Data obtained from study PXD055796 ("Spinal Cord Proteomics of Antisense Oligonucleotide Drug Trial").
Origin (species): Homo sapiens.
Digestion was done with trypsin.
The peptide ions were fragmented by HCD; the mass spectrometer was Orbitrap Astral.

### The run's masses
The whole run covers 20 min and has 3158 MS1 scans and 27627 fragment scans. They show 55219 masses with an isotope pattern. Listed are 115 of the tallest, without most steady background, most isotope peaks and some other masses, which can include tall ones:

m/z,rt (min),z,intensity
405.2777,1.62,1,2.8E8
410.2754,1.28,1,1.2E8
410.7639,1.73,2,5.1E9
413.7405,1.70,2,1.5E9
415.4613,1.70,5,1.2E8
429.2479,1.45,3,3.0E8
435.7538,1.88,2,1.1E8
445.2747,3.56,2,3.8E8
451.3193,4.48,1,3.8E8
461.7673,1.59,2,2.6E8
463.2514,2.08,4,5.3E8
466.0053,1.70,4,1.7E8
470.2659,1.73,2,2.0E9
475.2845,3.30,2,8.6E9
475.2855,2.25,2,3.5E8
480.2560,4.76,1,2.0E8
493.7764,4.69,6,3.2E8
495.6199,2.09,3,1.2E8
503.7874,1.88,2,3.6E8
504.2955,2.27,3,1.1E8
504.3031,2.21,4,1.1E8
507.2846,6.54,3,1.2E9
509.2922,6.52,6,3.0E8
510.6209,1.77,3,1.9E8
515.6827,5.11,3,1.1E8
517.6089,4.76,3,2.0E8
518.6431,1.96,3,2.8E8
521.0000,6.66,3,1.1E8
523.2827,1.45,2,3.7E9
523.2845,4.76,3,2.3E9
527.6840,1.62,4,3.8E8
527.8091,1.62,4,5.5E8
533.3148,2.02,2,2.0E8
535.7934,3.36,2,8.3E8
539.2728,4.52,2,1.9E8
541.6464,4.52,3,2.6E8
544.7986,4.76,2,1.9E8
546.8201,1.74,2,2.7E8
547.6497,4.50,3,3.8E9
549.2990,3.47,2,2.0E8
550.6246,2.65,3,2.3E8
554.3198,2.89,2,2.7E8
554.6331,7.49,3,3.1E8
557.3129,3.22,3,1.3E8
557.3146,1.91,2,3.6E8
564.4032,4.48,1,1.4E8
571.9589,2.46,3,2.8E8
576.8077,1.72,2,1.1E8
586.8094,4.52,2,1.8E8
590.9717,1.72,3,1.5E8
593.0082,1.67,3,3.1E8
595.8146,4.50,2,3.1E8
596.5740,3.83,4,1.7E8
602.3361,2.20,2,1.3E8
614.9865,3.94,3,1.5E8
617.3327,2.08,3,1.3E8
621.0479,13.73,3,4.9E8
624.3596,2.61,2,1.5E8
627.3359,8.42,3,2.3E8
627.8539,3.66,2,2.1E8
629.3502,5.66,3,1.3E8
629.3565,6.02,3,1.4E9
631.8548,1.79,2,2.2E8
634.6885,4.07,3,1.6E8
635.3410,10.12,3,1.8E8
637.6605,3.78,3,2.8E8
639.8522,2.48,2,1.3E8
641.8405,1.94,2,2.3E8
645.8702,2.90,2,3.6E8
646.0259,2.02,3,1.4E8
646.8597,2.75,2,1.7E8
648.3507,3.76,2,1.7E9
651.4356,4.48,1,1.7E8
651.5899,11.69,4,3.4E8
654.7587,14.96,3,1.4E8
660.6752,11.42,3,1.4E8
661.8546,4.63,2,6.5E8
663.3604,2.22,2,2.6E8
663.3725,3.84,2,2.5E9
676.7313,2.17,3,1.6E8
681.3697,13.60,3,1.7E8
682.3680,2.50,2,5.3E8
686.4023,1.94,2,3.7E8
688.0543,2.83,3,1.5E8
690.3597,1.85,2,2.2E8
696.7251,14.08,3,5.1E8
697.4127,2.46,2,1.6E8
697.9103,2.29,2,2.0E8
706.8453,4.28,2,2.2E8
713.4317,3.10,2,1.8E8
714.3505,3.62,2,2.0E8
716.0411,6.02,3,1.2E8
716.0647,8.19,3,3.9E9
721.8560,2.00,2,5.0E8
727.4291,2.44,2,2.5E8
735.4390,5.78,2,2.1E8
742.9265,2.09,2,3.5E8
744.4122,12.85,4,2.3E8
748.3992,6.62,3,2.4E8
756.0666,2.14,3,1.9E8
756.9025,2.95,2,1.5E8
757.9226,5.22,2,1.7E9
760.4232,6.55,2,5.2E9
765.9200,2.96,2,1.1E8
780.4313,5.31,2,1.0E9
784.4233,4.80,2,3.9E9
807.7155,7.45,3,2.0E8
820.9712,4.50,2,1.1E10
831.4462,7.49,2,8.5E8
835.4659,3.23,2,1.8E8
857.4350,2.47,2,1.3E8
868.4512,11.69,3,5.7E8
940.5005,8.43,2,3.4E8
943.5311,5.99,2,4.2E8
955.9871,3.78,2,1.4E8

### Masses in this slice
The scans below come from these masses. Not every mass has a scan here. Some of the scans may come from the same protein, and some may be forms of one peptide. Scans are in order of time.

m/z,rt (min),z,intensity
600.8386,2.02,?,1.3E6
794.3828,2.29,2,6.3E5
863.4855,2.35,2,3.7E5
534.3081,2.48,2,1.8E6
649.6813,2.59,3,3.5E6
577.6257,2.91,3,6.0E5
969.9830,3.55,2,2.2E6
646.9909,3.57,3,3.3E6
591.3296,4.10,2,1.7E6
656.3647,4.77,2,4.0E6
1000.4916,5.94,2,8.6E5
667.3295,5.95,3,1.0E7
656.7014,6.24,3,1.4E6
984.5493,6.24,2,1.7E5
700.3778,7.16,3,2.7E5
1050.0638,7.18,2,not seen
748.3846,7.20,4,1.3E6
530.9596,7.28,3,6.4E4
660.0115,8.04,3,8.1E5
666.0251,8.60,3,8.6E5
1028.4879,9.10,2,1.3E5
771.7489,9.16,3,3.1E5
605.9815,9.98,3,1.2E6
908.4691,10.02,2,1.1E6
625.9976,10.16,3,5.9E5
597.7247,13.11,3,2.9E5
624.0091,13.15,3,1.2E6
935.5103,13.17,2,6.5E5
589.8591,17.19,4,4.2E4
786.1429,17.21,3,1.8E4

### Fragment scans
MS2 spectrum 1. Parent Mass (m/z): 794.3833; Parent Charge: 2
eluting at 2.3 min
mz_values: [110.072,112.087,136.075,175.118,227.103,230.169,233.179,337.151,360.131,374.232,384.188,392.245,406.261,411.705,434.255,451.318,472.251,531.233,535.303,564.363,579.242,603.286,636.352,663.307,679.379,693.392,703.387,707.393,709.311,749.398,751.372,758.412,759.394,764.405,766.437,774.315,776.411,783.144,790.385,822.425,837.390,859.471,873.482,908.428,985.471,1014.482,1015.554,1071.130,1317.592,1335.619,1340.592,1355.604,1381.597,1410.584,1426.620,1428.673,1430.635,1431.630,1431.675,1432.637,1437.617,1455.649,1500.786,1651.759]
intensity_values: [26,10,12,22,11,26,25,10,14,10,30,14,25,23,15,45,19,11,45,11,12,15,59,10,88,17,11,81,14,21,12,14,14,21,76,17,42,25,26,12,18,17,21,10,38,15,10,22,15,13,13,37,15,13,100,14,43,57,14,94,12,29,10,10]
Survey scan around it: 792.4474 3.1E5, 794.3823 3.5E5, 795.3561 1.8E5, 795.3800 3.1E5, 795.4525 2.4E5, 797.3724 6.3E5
Suggested sequence: (tmtpro)-SAGC(cam)AAYMAPER - fairly confident, 90%
Protein: Dual specificity mitogen-activated protein kinase kinase 7 (MAP2K7, O14733)
Marked peaks:
| m/z | ion |
|---|---|
| 175.12 | y(1) |
| 472.25 | y(4) |
| 603.29 | y(5) |
| 837.39 | y(7) |
| 908.43 | y(8) |
| 392.25 | b(1) |
| 751.37 | b(5) |
| 985.47 | b(7) |
| 384.19 | y(3)-17 |
| 112.09 | imm R-17 |
| 136.08 | imm Y |

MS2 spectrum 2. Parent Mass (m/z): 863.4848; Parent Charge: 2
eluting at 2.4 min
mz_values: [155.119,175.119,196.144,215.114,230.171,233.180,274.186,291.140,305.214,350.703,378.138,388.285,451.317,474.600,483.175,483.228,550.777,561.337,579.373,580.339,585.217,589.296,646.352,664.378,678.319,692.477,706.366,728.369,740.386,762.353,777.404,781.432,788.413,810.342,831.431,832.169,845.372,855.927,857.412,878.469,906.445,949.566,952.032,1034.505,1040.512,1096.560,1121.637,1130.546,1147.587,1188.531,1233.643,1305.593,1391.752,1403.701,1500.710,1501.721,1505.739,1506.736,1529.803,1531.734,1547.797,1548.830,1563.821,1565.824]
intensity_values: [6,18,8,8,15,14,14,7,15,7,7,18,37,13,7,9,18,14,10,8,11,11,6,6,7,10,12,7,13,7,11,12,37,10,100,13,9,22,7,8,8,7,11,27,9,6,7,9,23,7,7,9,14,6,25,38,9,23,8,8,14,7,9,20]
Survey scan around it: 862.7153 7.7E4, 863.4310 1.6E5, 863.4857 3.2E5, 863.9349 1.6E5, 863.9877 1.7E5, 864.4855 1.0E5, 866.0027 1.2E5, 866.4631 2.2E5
Suggested sequence: (tmtpro)-NGETAEQLQK(tmtpro) - confident, 99%
Protein: Protein mono-ADP-ribosyltransferase PARP4 (PARP4, Q9UKK3)
Marked peaks:
| m/z | ion |
|---|---|
| 451.32 | y(1) |
| 579.37 | y(2) |
| 949.57 | y(5) |
| 1121.64 | y(7) |
| 706.37 | b(4) |
| 777.40 | b(5) |
| 906.45 | b(6) |
| 1034.51 | b(7) |
| 1147.59 | b(8) |
| 305.21 | whole tag |

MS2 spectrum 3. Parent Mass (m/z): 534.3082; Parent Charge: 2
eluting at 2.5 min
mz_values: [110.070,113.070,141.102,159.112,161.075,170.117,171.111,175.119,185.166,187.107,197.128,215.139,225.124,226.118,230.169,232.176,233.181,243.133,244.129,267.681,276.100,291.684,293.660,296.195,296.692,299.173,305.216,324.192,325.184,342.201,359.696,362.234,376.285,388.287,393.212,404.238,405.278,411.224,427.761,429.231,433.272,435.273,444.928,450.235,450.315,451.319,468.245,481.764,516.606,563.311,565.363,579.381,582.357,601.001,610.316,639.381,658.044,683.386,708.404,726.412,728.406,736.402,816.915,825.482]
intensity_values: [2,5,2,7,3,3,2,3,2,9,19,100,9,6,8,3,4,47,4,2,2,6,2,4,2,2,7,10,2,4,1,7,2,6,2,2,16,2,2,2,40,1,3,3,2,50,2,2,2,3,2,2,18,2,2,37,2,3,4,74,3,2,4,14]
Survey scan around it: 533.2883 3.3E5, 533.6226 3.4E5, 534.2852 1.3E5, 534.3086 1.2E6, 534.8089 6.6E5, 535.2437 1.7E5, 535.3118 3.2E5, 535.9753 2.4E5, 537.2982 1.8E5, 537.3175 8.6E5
Suggested sequence: EIVSGMK(tmtpro) - confident, 98%
Protein: Rho GDP-dissociation inhibitor 1 (ARHGDIA, P52565)
Marked peaks:
| m/z | ion |
|---|---|
| 451.32 | y(1) |
| 582.36 | y(2) |
| 639.38 | y(3) |
| 726.41 | y(4) |
| 825.48 | y(5) |
| 243.13 | b(2) |
| 342.20 | b(3) |
| 429.23 | b(4) |
| 708.40 | y(4)-18 |
| 404.24 | y(5)-18^2 |
| 225.12 | b(2)-18 |
| 324.19 | b(3)-18 |
| 411.22 | b(4)-18 |
| 468.25 | b(5)-18 |
| 215.14 | a(2) |
| 159.11 | int VS-28 |
| 187.11 | int VS |
| 226.12 | int VSG-18 |
| 244.13 | int VSG |
| 276.10 | int SGM |
| 305.22 | whole tag |

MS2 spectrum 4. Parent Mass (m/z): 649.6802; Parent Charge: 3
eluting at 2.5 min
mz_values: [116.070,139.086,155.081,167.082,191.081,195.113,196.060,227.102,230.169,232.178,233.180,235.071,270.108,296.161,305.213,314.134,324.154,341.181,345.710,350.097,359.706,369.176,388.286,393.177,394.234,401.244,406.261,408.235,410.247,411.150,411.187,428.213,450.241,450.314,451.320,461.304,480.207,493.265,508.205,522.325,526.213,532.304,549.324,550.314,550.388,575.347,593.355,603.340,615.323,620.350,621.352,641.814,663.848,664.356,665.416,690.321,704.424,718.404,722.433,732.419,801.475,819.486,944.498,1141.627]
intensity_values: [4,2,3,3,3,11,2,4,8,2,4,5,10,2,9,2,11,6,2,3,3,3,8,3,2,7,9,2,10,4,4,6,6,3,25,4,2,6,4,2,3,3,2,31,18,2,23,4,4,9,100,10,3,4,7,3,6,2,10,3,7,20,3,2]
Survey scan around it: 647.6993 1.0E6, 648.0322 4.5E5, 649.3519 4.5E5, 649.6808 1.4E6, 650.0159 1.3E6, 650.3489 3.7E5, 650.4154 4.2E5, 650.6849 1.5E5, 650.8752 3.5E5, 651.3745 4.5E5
Suggested sequence: (tmtpro)-TQSPEFEAQSSK(tmtpro) - leaning, 75%
Protein: Zinc finger protein 768 (ZNF768, Q9H5H4), if the peptide is right
Marked peaks:
| m/z | ion |
|---|---|
| 451.32 | y(1) |
| 615.32 | y(8)^2 |
| 663.85 | y(9)^2 |
| 406.26 | b(1) |
| 621.35 | b(3) |
| 718.40 | b(4) |
| 603.34 | b(3)-18 |
| 593.36 | a(3) |
| 314.13 | int SPE |
| 305.21 | whole tag |
| 664.36 | y(9)^2 13C |

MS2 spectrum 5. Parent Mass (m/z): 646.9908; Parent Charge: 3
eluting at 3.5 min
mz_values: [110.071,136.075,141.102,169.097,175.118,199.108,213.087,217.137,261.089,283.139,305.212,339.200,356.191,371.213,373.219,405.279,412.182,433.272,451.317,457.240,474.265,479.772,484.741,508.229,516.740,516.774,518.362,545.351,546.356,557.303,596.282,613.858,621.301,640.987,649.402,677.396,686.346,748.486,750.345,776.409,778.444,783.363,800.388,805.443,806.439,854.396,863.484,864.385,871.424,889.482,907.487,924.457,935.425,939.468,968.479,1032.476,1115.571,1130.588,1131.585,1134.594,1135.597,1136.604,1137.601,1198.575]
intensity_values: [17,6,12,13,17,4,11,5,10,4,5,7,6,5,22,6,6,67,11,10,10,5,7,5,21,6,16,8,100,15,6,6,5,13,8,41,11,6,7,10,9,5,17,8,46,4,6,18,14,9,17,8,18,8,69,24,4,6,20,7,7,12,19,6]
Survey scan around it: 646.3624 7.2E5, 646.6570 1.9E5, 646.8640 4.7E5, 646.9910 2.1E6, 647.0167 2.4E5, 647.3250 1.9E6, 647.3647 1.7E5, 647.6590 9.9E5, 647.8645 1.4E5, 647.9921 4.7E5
Suggested sequence: (tmtpro)-QLMETPANEM(ox)TPTR - confident, 99%
Protein: Cytosol aminopeptidase (LAP3, P28838)
Marked peaks:
| m/z | ion |
|---|---|
| 175.12 | y(1) |
| 373.22 | y(3) |
| 474.27 | y(4) |
| 621.30 | y(5) |
| 750.35 | y(6) |
| 864.39 | y(7) |
| 935.43 | y(8) |
| 1032.48 | y(9) |
| 516.74 | y(9)^2 |
| 433.27 | b(1) |
| 546.36 | b(2) |
| 677.40 | b(3) |
| 806.44 | b(4) |
| 907.49 | b(5) |
| 356.19 | y(3)-17 |
| 457.24 | y(4)-17 |
| 557.30 | y(5)-64 |
| 686.35 | y(6)-64 |
| 800.39 | y(7)-64 |
| 871.42 | y(8)-64 |
| 968.48 | y(9)-64 |
| 484.74 | y(9)-64^2 |
| 508.23 | y(9)-17^2 |
| 1198.58 | y(11)-64 |
| 889.48 | b(5)-18 |
| 405.28 | a(1) |
| 518.36 | a(2) |
| 649.40 | a(3) |
| 778.44 | a(4) |
| 640.99 | prec-18^3 |
| 141.10 | int PA-28 |
| 169.10 | int PA |
| 199.11 | int TP |
| 261.09 | int ME |
| 283.14 | int PAN |
| 412.18 | int PANE |
| 305.21 | whole tag |

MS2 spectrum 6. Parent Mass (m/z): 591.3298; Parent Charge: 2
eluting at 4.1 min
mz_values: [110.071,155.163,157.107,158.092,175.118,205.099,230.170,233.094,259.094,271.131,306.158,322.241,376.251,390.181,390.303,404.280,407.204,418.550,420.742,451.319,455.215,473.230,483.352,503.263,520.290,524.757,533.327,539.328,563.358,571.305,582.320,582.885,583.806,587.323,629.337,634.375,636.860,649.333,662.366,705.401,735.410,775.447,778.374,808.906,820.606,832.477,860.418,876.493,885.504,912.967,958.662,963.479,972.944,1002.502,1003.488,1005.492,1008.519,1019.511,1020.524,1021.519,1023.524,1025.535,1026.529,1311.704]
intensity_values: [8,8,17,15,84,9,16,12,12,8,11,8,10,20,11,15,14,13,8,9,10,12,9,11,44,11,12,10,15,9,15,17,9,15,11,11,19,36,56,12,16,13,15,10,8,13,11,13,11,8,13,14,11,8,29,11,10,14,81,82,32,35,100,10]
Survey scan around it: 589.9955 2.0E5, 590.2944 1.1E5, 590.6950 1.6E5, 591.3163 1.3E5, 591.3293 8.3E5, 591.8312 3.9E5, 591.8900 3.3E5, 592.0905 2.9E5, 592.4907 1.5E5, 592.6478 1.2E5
Suggested sequence: (tmtpro)-VEEITMR - confident, 99%
Protein: Double-strand-break repair protein rad21 homolog (RAD21, O60216)
Marked peaks:
| m/z | ion |
|---|---|
| 175.12 | y(1) |
| 306.16 | y(2) |
| 407.20 | y(3) |
| 520.29 | y(4) |
| 649.33 | y(5) |
| 778.37 | y(6) |
| 404.28 | b(1) |
| 533.33 | b(2) |
| 662.37 | b(3) |
| 775.45 | b(4) |
| 876.49 | b(5) |
| 157.11 | y(1)-18 |
| 158.09 | y(1)-17 |
| 390.18 | y(3)-17 |
| 503.26 | y(4)-17 |
| 634.38 | a(3) |
| 582.32 | prec-18^2 |

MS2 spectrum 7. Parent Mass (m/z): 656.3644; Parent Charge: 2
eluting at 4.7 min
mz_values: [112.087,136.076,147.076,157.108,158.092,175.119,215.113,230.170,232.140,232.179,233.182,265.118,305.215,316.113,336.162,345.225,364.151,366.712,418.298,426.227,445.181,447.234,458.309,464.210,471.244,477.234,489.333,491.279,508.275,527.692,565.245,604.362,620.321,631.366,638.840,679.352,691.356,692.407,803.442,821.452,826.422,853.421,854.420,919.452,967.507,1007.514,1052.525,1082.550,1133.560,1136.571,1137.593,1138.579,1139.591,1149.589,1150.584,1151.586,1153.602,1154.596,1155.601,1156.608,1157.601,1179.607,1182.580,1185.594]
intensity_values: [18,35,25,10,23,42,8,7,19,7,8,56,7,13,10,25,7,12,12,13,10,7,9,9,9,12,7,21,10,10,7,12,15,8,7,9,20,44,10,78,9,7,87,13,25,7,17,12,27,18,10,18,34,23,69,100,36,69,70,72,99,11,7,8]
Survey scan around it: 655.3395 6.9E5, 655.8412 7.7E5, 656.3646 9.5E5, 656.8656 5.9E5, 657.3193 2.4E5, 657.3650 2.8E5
Suggested sequence: (tmtpro)-ADEAYLIGR - confident, 99%
Protein: Pyruvate carboxylase, mitochondrial (PC, P11498)
Marked peaks:
| m/z | ion |
|---|---|
| 175.12 | y(1) |
| 232.14 | y(2) |
| 345.23 | y(3) |
| 458.31 | y(4) |
| 692.41 | y(6) |
| 821.45 | y(7) |
| 491.28 | b(2) |
| 620.32 | b(3) |
| 691.36 | b(4) |
| 854.42 | b(5) |
| 967.51 | b(6) |
| 157.11 | y(1)-18 |
| 158.09 | y(1)-17 |
| 215.11 | y(2)-17 |
| 803.44 | y(7)-18 |
| 919.45 | y(8)-17 |
| 826.42 | a(5) |
| 316.11 | int DEA |
| 364.15 | int EAY |
| 477.23 | int EAYL |
| 112.09 | imm R-17 |
| 136.08 | imm Y |
| 305.22 | whole tag |

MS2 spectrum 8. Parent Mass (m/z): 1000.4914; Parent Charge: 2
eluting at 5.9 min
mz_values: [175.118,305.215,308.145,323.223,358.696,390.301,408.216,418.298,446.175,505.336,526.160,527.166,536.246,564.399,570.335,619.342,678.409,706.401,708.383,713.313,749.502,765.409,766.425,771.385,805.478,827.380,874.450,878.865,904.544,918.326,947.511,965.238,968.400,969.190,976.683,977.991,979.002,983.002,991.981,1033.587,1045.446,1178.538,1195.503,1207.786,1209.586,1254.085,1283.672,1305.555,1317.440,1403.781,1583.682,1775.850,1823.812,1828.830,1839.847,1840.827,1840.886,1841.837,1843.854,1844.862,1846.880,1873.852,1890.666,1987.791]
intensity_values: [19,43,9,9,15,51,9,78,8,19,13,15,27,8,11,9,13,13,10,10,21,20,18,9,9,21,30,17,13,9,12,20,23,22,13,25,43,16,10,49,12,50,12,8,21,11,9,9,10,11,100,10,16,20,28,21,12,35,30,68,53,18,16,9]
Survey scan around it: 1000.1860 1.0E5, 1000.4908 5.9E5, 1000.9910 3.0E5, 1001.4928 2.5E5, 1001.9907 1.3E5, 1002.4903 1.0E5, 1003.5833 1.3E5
Suggested sequence: (tmtpro)-ISGGSVVEMQGDEMTR - confident, 99%
Protein: Isocitrate dehydrogenase [NADP] cytoplasmic (IDH1, O75874)
Marked peaks:
| m/z | ion |
|---|---|
| 175.12 | y(1) |
| 536.25 | y(4) |
| 1195.50 | y(10) |
| 418.30 | b(1) |
| 505.34 | b(2) |
| 706.40 | b(5) |
| 805.48 | b(6) |
| 904.54 | b(7) |
| 1033.59 | b(8) |
| 390.30 | a(1) |
| 678.41 | a(5) |
| 991.98 | prec-17^2 |
| 305.22 | whole tag |

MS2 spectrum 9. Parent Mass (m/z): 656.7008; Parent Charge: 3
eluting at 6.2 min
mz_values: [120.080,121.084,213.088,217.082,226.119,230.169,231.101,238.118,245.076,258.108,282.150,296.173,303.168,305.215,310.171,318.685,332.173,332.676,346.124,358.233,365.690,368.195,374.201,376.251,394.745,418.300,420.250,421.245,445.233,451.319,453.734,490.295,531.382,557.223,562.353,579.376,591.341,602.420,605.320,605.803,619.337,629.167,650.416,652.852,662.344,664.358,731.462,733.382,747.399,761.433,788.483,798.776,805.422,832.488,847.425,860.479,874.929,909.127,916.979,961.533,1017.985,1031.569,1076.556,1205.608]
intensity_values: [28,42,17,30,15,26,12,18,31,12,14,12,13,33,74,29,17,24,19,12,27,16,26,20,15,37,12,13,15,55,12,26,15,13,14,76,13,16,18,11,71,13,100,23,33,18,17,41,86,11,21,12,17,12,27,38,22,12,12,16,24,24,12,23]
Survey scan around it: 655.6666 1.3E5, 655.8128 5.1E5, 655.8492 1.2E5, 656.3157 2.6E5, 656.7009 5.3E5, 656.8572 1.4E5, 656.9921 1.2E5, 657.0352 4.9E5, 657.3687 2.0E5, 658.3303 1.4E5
Suggested sequence: (tmtpro)-ANEQLTDELAQK(tmtpro) - confident, 99%
Protein: Kinesin heavy chain isoform 5C (KIF5C, O60282)
Marked peaks:
| m/z | ion |
|---|---|
| 451.32 | y(1) |
| 579.38 | y(2) |
| 650.42 | y(3) |
| 376.25 | b(1) |
| 490.30 | b(2) |
| 619.34 | b(3) |
| 747.40 | b(4) |
| 860.48 | b(5) |
| 961.53 | b(6) |
| 1076.56 | b(7) |
| 1205.61 | b(8) |
| 562.35 | y(2)-17 |
| 591.34 | a(3) |
| 832.49 | a(5) |
| 346.12 | int TDE |
| 305.22 | whole tag |

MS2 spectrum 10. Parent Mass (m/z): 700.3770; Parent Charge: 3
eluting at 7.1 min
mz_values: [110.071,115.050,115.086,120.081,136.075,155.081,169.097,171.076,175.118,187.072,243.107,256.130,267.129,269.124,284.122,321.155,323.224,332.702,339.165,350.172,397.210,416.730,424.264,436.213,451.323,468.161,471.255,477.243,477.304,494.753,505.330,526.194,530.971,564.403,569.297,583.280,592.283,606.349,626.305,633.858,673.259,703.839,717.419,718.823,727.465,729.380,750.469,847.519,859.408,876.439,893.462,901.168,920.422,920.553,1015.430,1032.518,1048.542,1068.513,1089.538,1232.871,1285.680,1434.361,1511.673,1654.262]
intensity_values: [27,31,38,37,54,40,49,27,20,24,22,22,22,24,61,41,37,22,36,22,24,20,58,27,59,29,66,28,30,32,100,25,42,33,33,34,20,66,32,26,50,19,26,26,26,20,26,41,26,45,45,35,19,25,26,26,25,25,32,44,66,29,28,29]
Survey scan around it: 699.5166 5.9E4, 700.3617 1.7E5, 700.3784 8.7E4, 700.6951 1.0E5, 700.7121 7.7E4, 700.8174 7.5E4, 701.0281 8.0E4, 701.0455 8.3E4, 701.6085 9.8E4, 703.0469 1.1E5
Suggested sequence: (tmtpro)-ISPDGEEGYPGELK(tmtpro) - confident, 99%
Protein: Galactose mutarotase (GALM, Q96C23)
Marked peaks:
| m/z | ion |
|---|---|
| 451.32 | y(1) |
| 564.40 | y(2) |
| 750.47 | y(4) |
| 847.52 | y(5) |
| 424.26 | y(5)^2 |
| 505.33 | b(2) |
| 1032.52 | b(7) |
| 1089.54 | b(8) |
| 284.12 | int PGE |
| 397.21 | int PGEL |
| 136.08 | imm Y |

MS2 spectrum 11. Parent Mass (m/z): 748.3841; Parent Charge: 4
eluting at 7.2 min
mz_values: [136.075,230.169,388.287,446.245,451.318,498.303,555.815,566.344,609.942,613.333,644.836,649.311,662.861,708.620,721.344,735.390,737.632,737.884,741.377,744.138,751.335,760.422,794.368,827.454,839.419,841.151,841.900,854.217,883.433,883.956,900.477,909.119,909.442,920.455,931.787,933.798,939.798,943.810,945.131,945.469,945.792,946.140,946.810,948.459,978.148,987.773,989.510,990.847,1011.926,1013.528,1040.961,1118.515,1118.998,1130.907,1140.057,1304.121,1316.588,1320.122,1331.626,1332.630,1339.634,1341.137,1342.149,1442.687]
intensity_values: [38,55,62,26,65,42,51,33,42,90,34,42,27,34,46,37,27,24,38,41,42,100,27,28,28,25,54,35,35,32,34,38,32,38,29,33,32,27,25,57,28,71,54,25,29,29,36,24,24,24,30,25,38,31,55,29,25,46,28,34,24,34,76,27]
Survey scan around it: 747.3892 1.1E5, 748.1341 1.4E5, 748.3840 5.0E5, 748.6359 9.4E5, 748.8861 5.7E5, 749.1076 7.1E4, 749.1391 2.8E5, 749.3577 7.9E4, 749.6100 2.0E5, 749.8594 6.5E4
Suggested sequence: unidentified

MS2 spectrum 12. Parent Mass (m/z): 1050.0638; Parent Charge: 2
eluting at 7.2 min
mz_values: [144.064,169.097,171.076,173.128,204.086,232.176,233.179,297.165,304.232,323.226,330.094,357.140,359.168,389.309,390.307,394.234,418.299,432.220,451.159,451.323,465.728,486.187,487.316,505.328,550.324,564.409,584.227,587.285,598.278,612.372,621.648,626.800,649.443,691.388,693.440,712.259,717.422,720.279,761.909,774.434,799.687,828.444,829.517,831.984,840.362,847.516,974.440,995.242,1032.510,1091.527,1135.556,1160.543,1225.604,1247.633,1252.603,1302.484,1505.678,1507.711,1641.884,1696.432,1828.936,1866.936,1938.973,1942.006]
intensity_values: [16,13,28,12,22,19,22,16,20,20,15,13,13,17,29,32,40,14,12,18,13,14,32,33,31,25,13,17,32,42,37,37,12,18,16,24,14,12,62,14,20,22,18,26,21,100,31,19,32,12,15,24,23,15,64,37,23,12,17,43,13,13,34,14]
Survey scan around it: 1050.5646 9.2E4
Same neutral mass as scan 10, in a different charge state and at about the same time. Recurring here: that scan's b(2), b(7), y(1), y(2) and y(5).
Suggested sequence: (tmtpro)-ISPDGEEGYPGELK(tmtpro) - confident, 99%
Protein: Galactose mutarotase (GALM, Q96C23)
Marked peaks:
| m/z | ion |
|---|---|
| 451.32 | y(1) |
| 564.41 | y(2) |
| 693.44 | y(3) |
| 847.52 | y(5) |
| 418.30 | b(1) |
| 505.33 | b(2) |
| 717.42 | b(4) |
| 774.43 | b(5) |
| 1032.51 | b(7) |
| 1252.60 | b(9) |
| 829.52 | y(5)-18 |
| 487.32 | b(2)-18 |
| 390.31 | a(1) |
| 357.14 | int SPDG |

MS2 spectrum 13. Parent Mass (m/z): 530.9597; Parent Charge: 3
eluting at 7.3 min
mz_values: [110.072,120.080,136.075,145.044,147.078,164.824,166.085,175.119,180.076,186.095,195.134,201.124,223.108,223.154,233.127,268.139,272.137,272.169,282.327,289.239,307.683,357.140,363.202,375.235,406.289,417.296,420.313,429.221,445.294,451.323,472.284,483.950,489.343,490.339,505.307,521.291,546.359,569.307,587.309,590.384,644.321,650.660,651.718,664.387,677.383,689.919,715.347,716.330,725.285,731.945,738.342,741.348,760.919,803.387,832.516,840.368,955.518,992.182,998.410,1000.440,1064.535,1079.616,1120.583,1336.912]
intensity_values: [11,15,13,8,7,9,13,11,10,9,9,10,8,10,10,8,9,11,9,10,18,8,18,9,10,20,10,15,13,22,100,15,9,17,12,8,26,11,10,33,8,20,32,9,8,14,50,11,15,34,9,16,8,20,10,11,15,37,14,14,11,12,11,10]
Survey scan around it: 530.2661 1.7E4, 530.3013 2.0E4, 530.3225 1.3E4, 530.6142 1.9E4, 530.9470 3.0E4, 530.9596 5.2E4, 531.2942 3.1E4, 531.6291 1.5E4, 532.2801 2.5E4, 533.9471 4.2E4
Suggested sequence: (tmtpro)-LATLEGDDPSLR - confident, 99%
Protein: PH and SEC7 domain-containing protein 2 (PSD2, Q9BQI7)
Marked peaks:
| m/z | ion |
|---|---|
| 175.12 | y(1) |
| 375.24 | y(3) |
| 472.28 | y(4) |
| 587.31 | y(5) |
| 489.34 | b(2) |
| 590.38 | b(3) |
| 832.52 | b(5) |
| 569.31 | y(5)-18 |
| 741.35 | y(7)-18 |

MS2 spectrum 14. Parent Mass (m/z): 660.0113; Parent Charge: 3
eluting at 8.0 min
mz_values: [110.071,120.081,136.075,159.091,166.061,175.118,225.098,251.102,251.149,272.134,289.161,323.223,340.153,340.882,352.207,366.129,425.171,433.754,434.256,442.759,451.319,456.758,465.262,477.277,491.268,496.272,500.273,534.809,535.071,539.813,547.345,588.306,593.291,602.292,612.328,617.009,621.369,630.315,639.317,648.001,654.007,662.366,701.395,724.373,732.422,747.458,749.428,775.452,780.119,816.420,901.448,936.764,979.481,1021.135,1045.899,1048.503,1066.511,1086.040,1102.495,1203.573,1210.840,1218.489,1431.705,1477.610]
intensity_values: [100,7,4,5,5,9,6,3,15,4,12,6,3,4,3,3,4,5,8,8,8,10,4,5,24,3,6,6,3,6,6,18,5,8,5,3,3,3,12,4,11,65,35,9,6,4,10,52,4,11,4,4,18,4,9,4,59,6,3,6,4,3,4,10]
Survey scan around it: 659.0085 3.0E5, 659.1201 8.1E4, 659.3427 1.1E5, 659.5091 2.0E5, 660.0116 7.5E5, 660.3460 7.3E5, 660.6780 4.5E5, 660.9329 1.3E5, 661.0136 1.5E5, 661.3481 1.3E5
Suggested sequence: (tmtpro)-ELDLHSYDLGIENR - confident, 99%
Protein: Isocitrate dehydrogenase [NADP] cytoplasmic (IDH1, O75874)
Marked peaks:
| m/z | ion |
|---|---|
| 175.12 | y(1) |
| 289.16 | y(2) |
| 588.31 | y(5) |
| 701.40 | y(6) |
| 816.42 | y(7) |
| 979.48 | y(8) |
| 1066.51 | y(9) |
| 1203.57 | y(10) |
| 602.29 | y(10)^2 |
| 434.26 | b(1) |
| 547.35 | b(2) |
| 662.37 | b(3) |
| 775.45 | b(4) |
| 456.76 | b(5)^2 |
| 500.27 | b(6)^2 |
| 639.32 | b(8)^2 |
| 724.37 | b(10)^2 |
| 272.13 | y(2)-17 |
| 1048.50 | y(9)-18 |
| 593.29 | y(10)-18^2 |
| 491.27 | b(6)-18^2 |
| 630.32 | b(8)-18^2 |
| 747.46 | a(4) |
| 654.01 | prec-18^3 |
| 225.10 | int HS |
| 251.10 | int SY |
| 251.15 | int LH |
| 366.13 | int SYD |
| 110.07 | imm H |
| 136.08 | imm Y |

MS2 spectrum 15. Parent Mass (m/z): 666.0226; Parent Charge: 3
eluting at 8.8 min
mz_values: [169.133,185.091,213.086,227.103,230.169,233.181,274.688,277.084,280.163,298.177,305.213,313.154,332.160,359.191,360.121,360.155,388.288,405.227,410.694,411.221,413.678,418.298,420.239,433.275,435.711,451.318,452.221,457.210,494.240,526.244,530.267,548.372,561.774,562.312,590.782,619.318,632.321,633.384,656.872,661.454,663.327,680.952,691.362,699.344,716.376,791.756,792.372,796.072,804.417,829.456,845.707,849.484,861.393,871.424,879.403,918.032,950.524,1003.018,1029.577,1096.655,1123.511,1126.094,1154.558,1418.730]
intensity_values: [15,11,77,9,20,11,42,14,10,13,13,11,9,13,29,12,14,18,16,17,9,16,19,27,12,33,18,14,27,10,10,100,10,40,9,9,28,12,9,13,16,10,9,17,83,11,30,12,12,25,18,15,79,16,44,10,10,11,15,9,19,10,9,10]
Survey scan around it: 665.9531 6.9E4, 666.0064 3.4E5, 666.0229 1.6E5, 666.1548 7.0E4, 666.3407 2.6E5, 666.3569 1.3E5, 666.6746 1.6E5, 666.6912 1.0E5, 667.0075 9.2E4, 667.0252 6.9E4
Suggested sequence: (tmtpro)-DENESPFPDIPK(tmtpro) - confident, 99%
Protein: Protein mono-ADP-ribosyltransferase PARP4 (PARP4, Q9UKK3)
Marked peaks:
| m/z | ion |
|---|---|
| 451.32 | y(1) |
| 548.37 | y(2) |
| 274.69 | y(2)^2 |
| 661.45 | y(3) |
| 420.24 | b(1) |
| 663.33 | b(3) |
| 792.37 | b(4) |
| 879.40 | b(5) |
| 1123.51 | b(7) |
| 861.39 | b(5)-18 |
| 332.16 | int SPF |
| 360.16 | int FPD |
| 305.21 | whole tag |
Likely also present: (tmtpro)-GAEEM(ox)ETVIPVDVMR [z=3] - y(3) 405.23, b(2) 433.28, b(3) 562.31, y(5) 619.32, y(6) 716.38, y(7) 829.46, y(9) 1029.58

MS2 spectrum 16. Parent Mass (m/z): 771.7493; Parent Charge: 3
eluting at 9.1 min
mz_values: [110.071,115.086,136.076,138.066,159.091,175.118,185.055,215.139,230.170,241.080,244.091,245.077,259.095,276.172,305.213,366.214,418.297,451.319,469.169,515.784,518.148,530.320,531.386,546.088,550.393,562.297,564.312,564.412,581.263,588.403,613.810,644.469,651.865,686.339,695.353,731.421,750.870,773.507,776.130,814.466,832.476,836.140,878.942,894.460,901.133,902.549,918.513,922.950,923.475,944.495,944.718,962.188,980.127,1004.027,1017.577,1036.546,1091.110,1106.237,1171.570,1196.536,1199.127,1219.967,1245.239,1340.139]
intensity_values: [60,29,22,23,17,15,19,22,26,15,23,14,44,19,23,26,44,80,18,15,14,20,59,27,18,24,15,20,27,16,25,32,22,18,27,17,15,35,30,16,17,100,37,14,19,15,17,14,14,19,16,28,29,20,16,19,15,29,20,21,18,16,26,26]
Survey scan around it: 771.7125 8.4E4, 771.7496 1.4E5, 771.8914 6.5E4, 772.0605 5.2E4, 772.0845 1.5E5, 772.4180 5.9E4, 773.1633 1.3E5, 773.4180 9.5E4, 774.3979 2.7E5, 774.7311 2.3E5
Suggested sequence: (tmtpro)-LLLEEDENEESGSIK(tmtpro) - confident, 99%
Protein: DnaJ homolog subfamily C member 13 (DNAJC13, O75165)
Marked peaks:
| m/z | ion |
|---|---|
| 451.32 | y(1) |
| 418.30 | b(1) |
| 531.39 | b(2) |
| 644.47 | b(3) |
| 773.51 | b(4) |
| 902.55 | b(5) |
| 1017.58 | b(6) |
| 1036.55 | y(7)-17 |
| 305.21 | whole tag |

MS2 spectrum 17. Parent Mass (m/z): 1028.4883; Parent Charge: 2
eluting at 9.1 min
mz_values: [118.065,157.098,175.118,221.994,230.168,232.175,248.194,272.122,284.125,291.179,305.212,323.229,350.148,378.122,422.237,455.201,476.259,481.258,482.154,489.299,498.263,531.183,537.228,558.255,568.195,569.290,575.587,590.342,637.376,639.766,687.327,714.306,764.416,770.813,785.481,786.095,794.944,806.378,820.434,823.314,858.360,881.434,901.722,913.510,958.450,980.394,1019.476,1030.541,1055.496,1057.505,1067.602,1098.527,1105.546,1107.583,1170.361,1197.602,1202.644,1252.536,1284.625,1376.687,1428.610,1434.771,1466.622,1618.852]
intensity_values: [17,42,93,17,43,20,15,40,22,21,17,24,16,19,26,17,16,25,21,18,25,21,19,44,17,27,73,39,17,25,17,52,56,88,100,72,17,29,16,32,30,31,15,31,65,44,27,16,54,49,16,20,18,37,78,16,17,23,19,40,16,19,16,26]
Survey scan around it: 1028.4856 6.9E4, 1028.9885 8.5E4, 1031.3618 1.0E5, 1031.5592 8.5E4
Suggested sequence: (tmtpro)-PSTETYDVYC(cam)FVDR - leaning, 65%
Protein: Aggrecan core protein (ACAN, P16112), if the peptide is right
Marked peaks:
| m/z | ion |
|---|---|
| 175.12 | y(1) |
| 958.45 | y(7) |
| 1466.62 | y(11) |
| 489.30 | b(2) |
| 590.34 | b(3) |
| 820.43 | b(5) |
| 1098.53 | b(7) |
| 1197.60 | b(8) |
| 1019.48 | prec-18^2 |
| 305.21 | whole tag |

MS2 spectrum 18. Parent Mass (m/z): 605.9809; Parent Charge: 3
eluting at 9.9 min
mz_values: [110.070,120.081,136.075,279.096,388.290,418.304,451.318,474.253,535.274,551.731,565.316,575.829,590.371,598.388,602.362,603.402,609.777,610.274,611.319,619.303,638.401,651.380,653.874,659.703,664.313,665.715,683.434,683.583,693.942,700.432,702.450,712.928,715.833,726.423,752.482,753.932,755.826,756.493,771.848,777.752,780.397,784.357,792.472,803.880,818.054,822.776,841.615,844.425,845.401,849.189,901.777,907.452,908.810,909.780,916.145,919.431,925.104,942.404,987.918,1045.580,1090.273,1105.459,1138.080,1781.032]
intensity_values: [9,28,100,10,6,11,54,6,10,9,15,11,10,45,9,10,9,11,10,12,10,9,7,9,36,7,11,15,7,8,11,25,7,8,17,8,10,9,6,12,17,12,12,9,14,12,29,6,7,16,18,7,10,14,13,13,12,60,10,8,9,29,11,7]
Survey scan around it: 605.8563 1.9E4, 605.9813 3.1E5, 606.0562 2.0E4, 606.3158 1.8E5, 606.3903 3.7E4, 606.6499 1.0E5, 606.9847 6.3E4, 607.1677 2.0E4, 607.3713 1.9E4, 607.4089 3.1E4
Suggested sequence: (tmtpro)-DDEYDYLFK(tmtpro) - confident, 99%
Protein: Ras-related protein Rab-11B (RAB11B, Q15907) (or a close relative)
Marked peaks:
| m/z | ion |
|---|---|
| 451.32 | y(1) |
| 598.39 | y(2) |
| 535.27 | b(2) |
| 664.31 | b(3) |
| 942.40 | b(5) |
| 1105.46 | b(6) |
| 120.08 | imm F |
| 136.08 | imm Y |

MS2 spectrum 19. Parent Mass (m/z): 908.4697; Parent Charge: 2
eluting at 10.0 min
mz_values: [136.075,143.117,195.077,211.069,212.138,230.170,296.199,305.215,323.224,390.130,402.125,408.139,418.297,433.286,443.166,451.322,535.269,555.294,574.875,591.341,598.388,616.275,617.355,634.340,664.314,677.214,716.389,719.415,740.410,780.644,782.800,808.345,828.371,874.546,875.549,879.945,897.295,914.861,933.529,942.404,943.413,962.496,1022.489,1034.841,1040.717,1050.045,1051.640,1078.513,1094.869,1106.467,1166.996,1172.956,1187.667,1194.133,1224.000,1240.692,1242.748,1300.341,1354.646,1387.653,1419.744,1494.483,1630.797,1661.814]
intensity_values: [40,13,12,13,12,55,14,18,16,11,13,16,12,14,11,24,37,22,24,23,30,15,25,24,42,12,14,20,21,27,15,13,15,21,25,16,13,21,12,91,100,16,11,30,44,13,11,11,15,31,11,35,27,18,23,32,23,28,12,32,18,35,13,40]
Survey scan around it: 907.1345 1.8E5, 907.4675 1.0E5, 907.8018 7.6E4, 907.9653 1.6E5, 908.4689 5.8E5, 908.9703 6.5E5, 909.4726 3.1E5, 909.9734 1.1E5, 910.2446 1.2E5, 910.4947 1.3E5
The same neutral mass as scan 18, at another charge and at about the same time. The peaks in common include scan 18's b(2), b(3), b(5), y(1) and y(2).
Suggested sequence: (tmtpro)-DDEYDYLFK(tmtpro) - confident, 98%
Protein: Ras-related protein Rab-11B (RAB11B, Q15907) (or a close relative)
Marked peaks:
| m/z | ion |
|---|---|
| 451.32 | y(1) |
| 598.39 | y(2) |
| 874.55 | y(4) |
| 535.27 | b(2) |
| 664.31 | b(3) |
| 942.40 | b(5) |
| 136.08 | imm Y |
| 305.22 | whole tag |
| 943.41 | b(5) 13C |

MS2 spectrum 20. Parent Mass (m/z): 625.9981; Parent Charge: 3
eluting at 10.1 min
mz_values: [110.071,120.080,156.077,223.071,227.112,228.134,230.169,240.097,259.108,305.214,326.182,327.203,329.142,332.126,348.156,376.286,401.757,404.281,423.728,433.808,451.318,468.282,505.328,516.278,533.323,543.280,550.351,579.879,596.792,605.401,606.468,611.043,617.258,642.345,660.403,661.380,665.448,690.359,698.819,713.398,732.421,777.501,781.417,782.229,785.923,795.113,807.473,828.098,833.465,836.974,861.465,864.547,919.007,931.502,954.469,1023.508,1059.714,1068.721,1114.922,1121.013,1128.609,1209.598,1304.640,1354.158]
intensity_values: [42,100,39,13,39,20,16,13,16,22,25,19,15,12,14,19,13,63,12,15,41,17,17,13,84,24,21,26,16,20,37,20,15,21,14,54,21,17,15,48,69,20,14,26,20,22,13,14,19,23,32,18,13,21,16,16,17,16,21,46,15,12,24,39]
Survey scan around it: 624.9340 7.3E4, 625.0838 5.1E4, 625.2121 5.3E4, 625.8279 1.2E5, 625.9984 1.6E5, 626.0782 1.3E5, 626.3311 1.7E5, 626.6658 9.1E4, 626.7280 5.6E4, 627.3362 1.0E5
Suggested sequence: (tmtpro)-VEQAEFSDLNLVAH - confident, 99%
Protein: Synapsin-1 (SYN1, P17600)
Marked peaks:
| m/z | ion |
|---|---|
| 156.08 | y(1) |
| 227.11 | y(2) |
| 326.18 | y(3) |
| 781.42 | y(7) |
| 404.28 | b(1) |
| 533.32 | b(2) |
| 661.38 | b(3) |
| 732.42 | b(4) |
| 861.47 | b(5) |
| 376.29 | a(1) |
| 505.33 | a(2) |
| 833.47 | a(5) |
| 327.20 | int NLV |
| 329.14 | int EQA |
| 348.16 | int AEF |
| 110.07 | imm H |
| 120.08 | imm F |
| 305.21 | whole tag |

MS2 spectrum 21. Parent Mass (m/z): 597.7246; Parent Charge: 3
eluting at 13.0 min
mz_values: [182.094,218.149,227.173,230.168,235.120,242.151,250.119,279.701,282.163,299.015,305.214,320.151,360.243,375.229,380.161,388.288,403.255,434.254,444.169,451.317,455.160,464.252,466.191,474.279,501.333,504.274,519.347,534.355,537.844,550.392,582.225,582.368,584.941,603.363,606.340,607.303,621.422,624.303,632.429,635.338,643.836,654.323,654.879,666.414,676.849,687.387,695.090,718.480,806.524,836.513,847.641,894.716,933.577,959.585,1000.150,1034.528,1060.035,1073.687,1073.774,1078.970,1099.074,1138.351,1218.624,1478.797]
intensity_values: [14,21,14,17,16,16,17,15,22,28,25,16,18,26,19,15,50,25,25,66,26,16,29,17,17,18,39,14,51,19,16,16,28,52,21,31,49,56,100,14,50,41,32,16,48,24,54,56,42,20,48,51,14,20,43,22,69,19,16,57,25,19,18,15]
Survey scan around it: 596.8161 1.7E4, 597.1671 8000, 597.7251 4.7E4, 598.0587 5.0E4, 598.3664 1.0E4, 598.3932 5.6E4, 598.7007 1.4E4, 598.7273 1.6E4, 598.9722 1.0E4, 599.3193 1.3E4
Suggested sequence: (tmtpro)-ITLLLQSPAVK(tmtpro) - confident, 99%
Protein: E3 ubiquitin-protein ligase HECW1 (HECW1, Q76N89)
Marked peaks:
| m/z | ion |
|---|---|
| 451.32 | y(1) |
| 550.39 | y(2) |
| 621.42 | y(3) |
| 718.48 | y(4) |
| 403.26 | y(5)^2 |
| 933.58 | y(6) |
| 519.35 | b(2) |
| 632.43 | b(3) |
| 1073.69 | b(7) |
| 501.33 | b(2)-18 |
| 305.21 | whole tag |

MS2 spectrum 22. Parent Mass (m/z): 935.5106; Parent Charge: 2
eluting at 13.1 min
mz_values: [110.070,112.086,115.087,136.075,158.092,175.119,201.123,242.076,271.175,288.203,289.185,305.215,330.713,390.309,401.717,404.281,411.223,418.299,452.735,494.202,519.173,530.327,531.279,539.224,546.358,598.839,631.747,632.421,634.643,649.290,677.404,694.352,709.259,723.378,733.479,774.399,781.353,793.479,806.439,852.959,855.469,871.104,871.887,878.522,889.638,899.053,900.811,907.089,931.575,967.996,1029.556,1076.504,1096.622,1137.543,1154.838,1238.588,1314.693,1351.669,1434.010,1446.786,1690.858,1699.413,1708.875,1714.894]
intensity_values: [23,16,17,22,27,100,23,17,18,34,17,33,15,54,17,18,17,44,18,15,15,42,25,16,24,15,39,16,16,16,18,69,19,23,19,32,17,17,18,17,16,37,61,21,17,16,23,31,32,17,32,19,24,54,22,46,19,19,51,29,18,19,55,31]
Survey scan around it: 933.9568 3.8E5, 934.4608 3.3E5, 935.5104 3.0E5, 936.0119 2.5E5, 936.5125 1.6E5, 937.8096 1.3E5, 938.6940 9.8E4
Suggested sequence: (tmtpro)-TILTYAEEDLELR - confident, 98%
Protein: Dedicator of cytokinesis protein 7 (DOCK7, Q96N67)
Marked peaks:
| m/z | ion |
|---|---|
| 175.12 | y(1) |
| 288.20 | y(2) |
| 530.33 | y(4) |
| 774.40 | y(6) |
| 1137.54 | y(9) |
| 1238.59 | y(10) |
| 1351.67 | y(11) |
| 733.48 | b(4) |
| 1096.62 | b(7) |
| 158.09 | y(1)-17 |
| 271.18 | y(2)-17 |
| 112.09 | imm R-17 |
| 136.08 | imm Y |
| 305.22 | whole tag |

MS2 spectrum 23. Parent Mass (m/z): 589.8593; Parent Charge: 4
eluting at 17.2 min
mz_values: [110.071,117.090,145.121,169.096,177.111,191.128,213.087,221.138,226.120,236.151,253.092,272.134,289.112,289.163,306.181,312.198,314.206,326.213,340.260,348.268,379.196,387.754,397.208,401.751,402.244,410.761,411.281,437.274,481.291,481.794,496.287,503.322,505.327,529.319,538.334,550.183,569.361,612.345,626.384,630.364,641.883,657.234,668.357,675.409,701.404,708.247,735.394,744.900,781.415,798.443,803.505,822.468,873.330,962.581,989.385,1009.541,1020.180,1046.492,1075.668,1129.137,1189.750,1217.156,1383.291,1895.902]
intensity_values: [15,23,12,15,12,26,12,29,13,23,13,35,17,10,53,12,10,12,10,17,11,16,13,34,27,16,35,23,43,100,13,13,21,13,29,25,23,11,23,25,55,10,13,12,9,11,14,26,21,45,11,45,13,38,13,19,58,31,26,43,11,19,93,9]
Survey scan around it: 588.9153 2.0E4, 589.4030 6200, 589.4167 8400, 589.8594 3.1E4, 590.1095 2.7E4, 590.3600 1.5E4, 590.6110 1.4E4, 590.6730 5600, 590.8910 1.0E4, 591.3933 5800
Suggested sequence: (tmtpro)-TTVLTAALLLSGIPAEVINR - fairly confident, 90%
Protein: Guided entry of tail-anchored proteins factor CAMLG (CAMLG, P49069)
Marked peaks:
| m/z | ion |
|---|---|
| 289.16 | y(2) |
| 402.24 | y(3) |
| 630.36 | y(5) |
| 701.40 | y(6) |
| 798.44 | y(7) |
| 962.58 | b(7) |
| 1075.67 | b(8) |
| 272.13 | y(2)-17 |
| 612.35 | y(5)-18 |
| 781.42 | y(7)-17 |

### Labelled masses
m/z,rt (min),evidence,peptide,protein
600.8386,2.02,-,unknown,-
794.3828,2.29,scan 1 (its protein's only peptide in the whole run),(tmtpro)-SAGC(cam)AAYMAPER,MAP2K7 (rests on one peptide)
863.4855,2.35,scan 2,(tmtpro)-NGETAEQLQK(tmtpro),PARP4
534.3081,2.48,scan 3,EIVSGMK(tmtpro),ARHGDIA
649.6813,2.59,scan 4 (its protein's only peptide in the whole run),(tmtpro)-TQSPEFEAQSSK(tmtpro) (uncertain),"ZNF768, if the peptide is right (rests on one peptide)"
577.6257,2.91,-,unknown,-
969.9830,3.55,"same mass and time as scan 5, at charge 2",(tmtpro)-QLMETPANEM(ox)TPTR,LAP3
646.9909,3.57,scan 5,(tmtpro)-QLMETPANEM(ox)TPTR,LAP3
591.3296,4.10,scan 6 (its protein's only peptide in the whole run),(tmtpro)-VEEITMR,RAD21 (rests on one peptide)
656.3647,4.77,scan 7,(tmtpro)-ADEAYLIGR,PC
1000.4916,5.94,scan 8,(tmtpro)-ISGGSVVEMQGDEMTR,IDH1
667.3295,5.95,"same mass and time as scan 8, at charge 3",(tmtpro)-ISGGSVVEMQGDEMTR,IDH1
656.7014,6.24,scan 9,(tmtpro)-ANEQLTDELAQK(tmtpro),KIF5C
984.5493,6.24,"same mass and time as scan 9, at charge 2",(tmtpro)-ANEQLTDELAQK(tmtpro),KIF5C
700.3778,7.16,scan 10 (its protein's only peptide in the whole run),(tmtpro)-ISPDGEEGYPGELK(tmtpro),GALM (rests on one peptide)
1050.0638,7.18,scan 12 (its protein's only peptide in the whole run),(tmtpro)-ISPDGEEGYPGELK(tmtpro),GALM (rests on one peptide)
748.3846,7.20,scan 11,unknown,-
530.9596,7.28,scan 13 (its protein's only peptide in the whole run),(tmtpro)-LATLEGDDPSLR,PSD2 (rests on one peptide)
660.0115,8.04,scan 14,(tmtpro)-ELDLHSYDLGIENR,IDH1
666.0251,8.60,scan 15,(tmtpro)-DENESPFPDIPK(tmtpro),PARP4
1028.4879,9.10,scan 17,(tmtpro)-PSTETYDVYC(cam)FVDR (uncertain),"ACAN, if the peptide is right"
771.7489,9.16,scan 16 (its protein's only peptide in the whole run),(tmtpro)-LLLEEDENEESGSIK(tmtpro),DNAJC13 (rests on one peptide)
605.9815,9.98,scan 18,(tmtpro)-DDEYDYLFK(tmtpro),RAB11B (or a close relative)
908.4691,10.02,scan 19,(tmtpro)-DDEYDYLFK(tmtpro),RAB11B (or a close relative)
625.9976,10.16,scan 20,(tmtpro)-VEQAEFSDLNLVAH,SYN1
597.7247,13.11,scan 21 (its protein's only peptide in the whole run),(tmtpro)-ITLLLQSPAVK(tmtpro),HECW1 (rests on one peptide)
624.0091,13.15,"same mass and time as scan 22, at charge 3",(tmtpro)-TILTYAEEDLELR,DOCK7
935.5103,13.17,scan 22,(tmtpro)-TILTYAEEDLELR,DOCK7
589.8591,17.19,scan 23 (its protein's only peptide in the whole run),(tmtpro)-TTVLTAALLLSGIPAEVINR,CAMLG (rests on one peptide)
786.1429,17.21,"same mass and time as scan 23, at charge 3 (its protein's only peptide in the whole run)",(tmtpro)-TTVLTAALLLSGIPAEVINR,CAMLG (rests on one peptide)

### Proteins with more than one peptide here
- Scans 2 and 15: 2 peptides of Protein mono-ADP-ribosyltransferase PARP4 (PARP4, Q9UKK3). These scans cover residues 310-319 and 1182-1193 of its 1724 residues.
- Scans 8 and 14: 2 peptides of Isocitrate dehydrogenase [NADP] cytoplasmic (IDH1, O75874). These scans cover residues 5-20 and 36-49 of its 414 residues.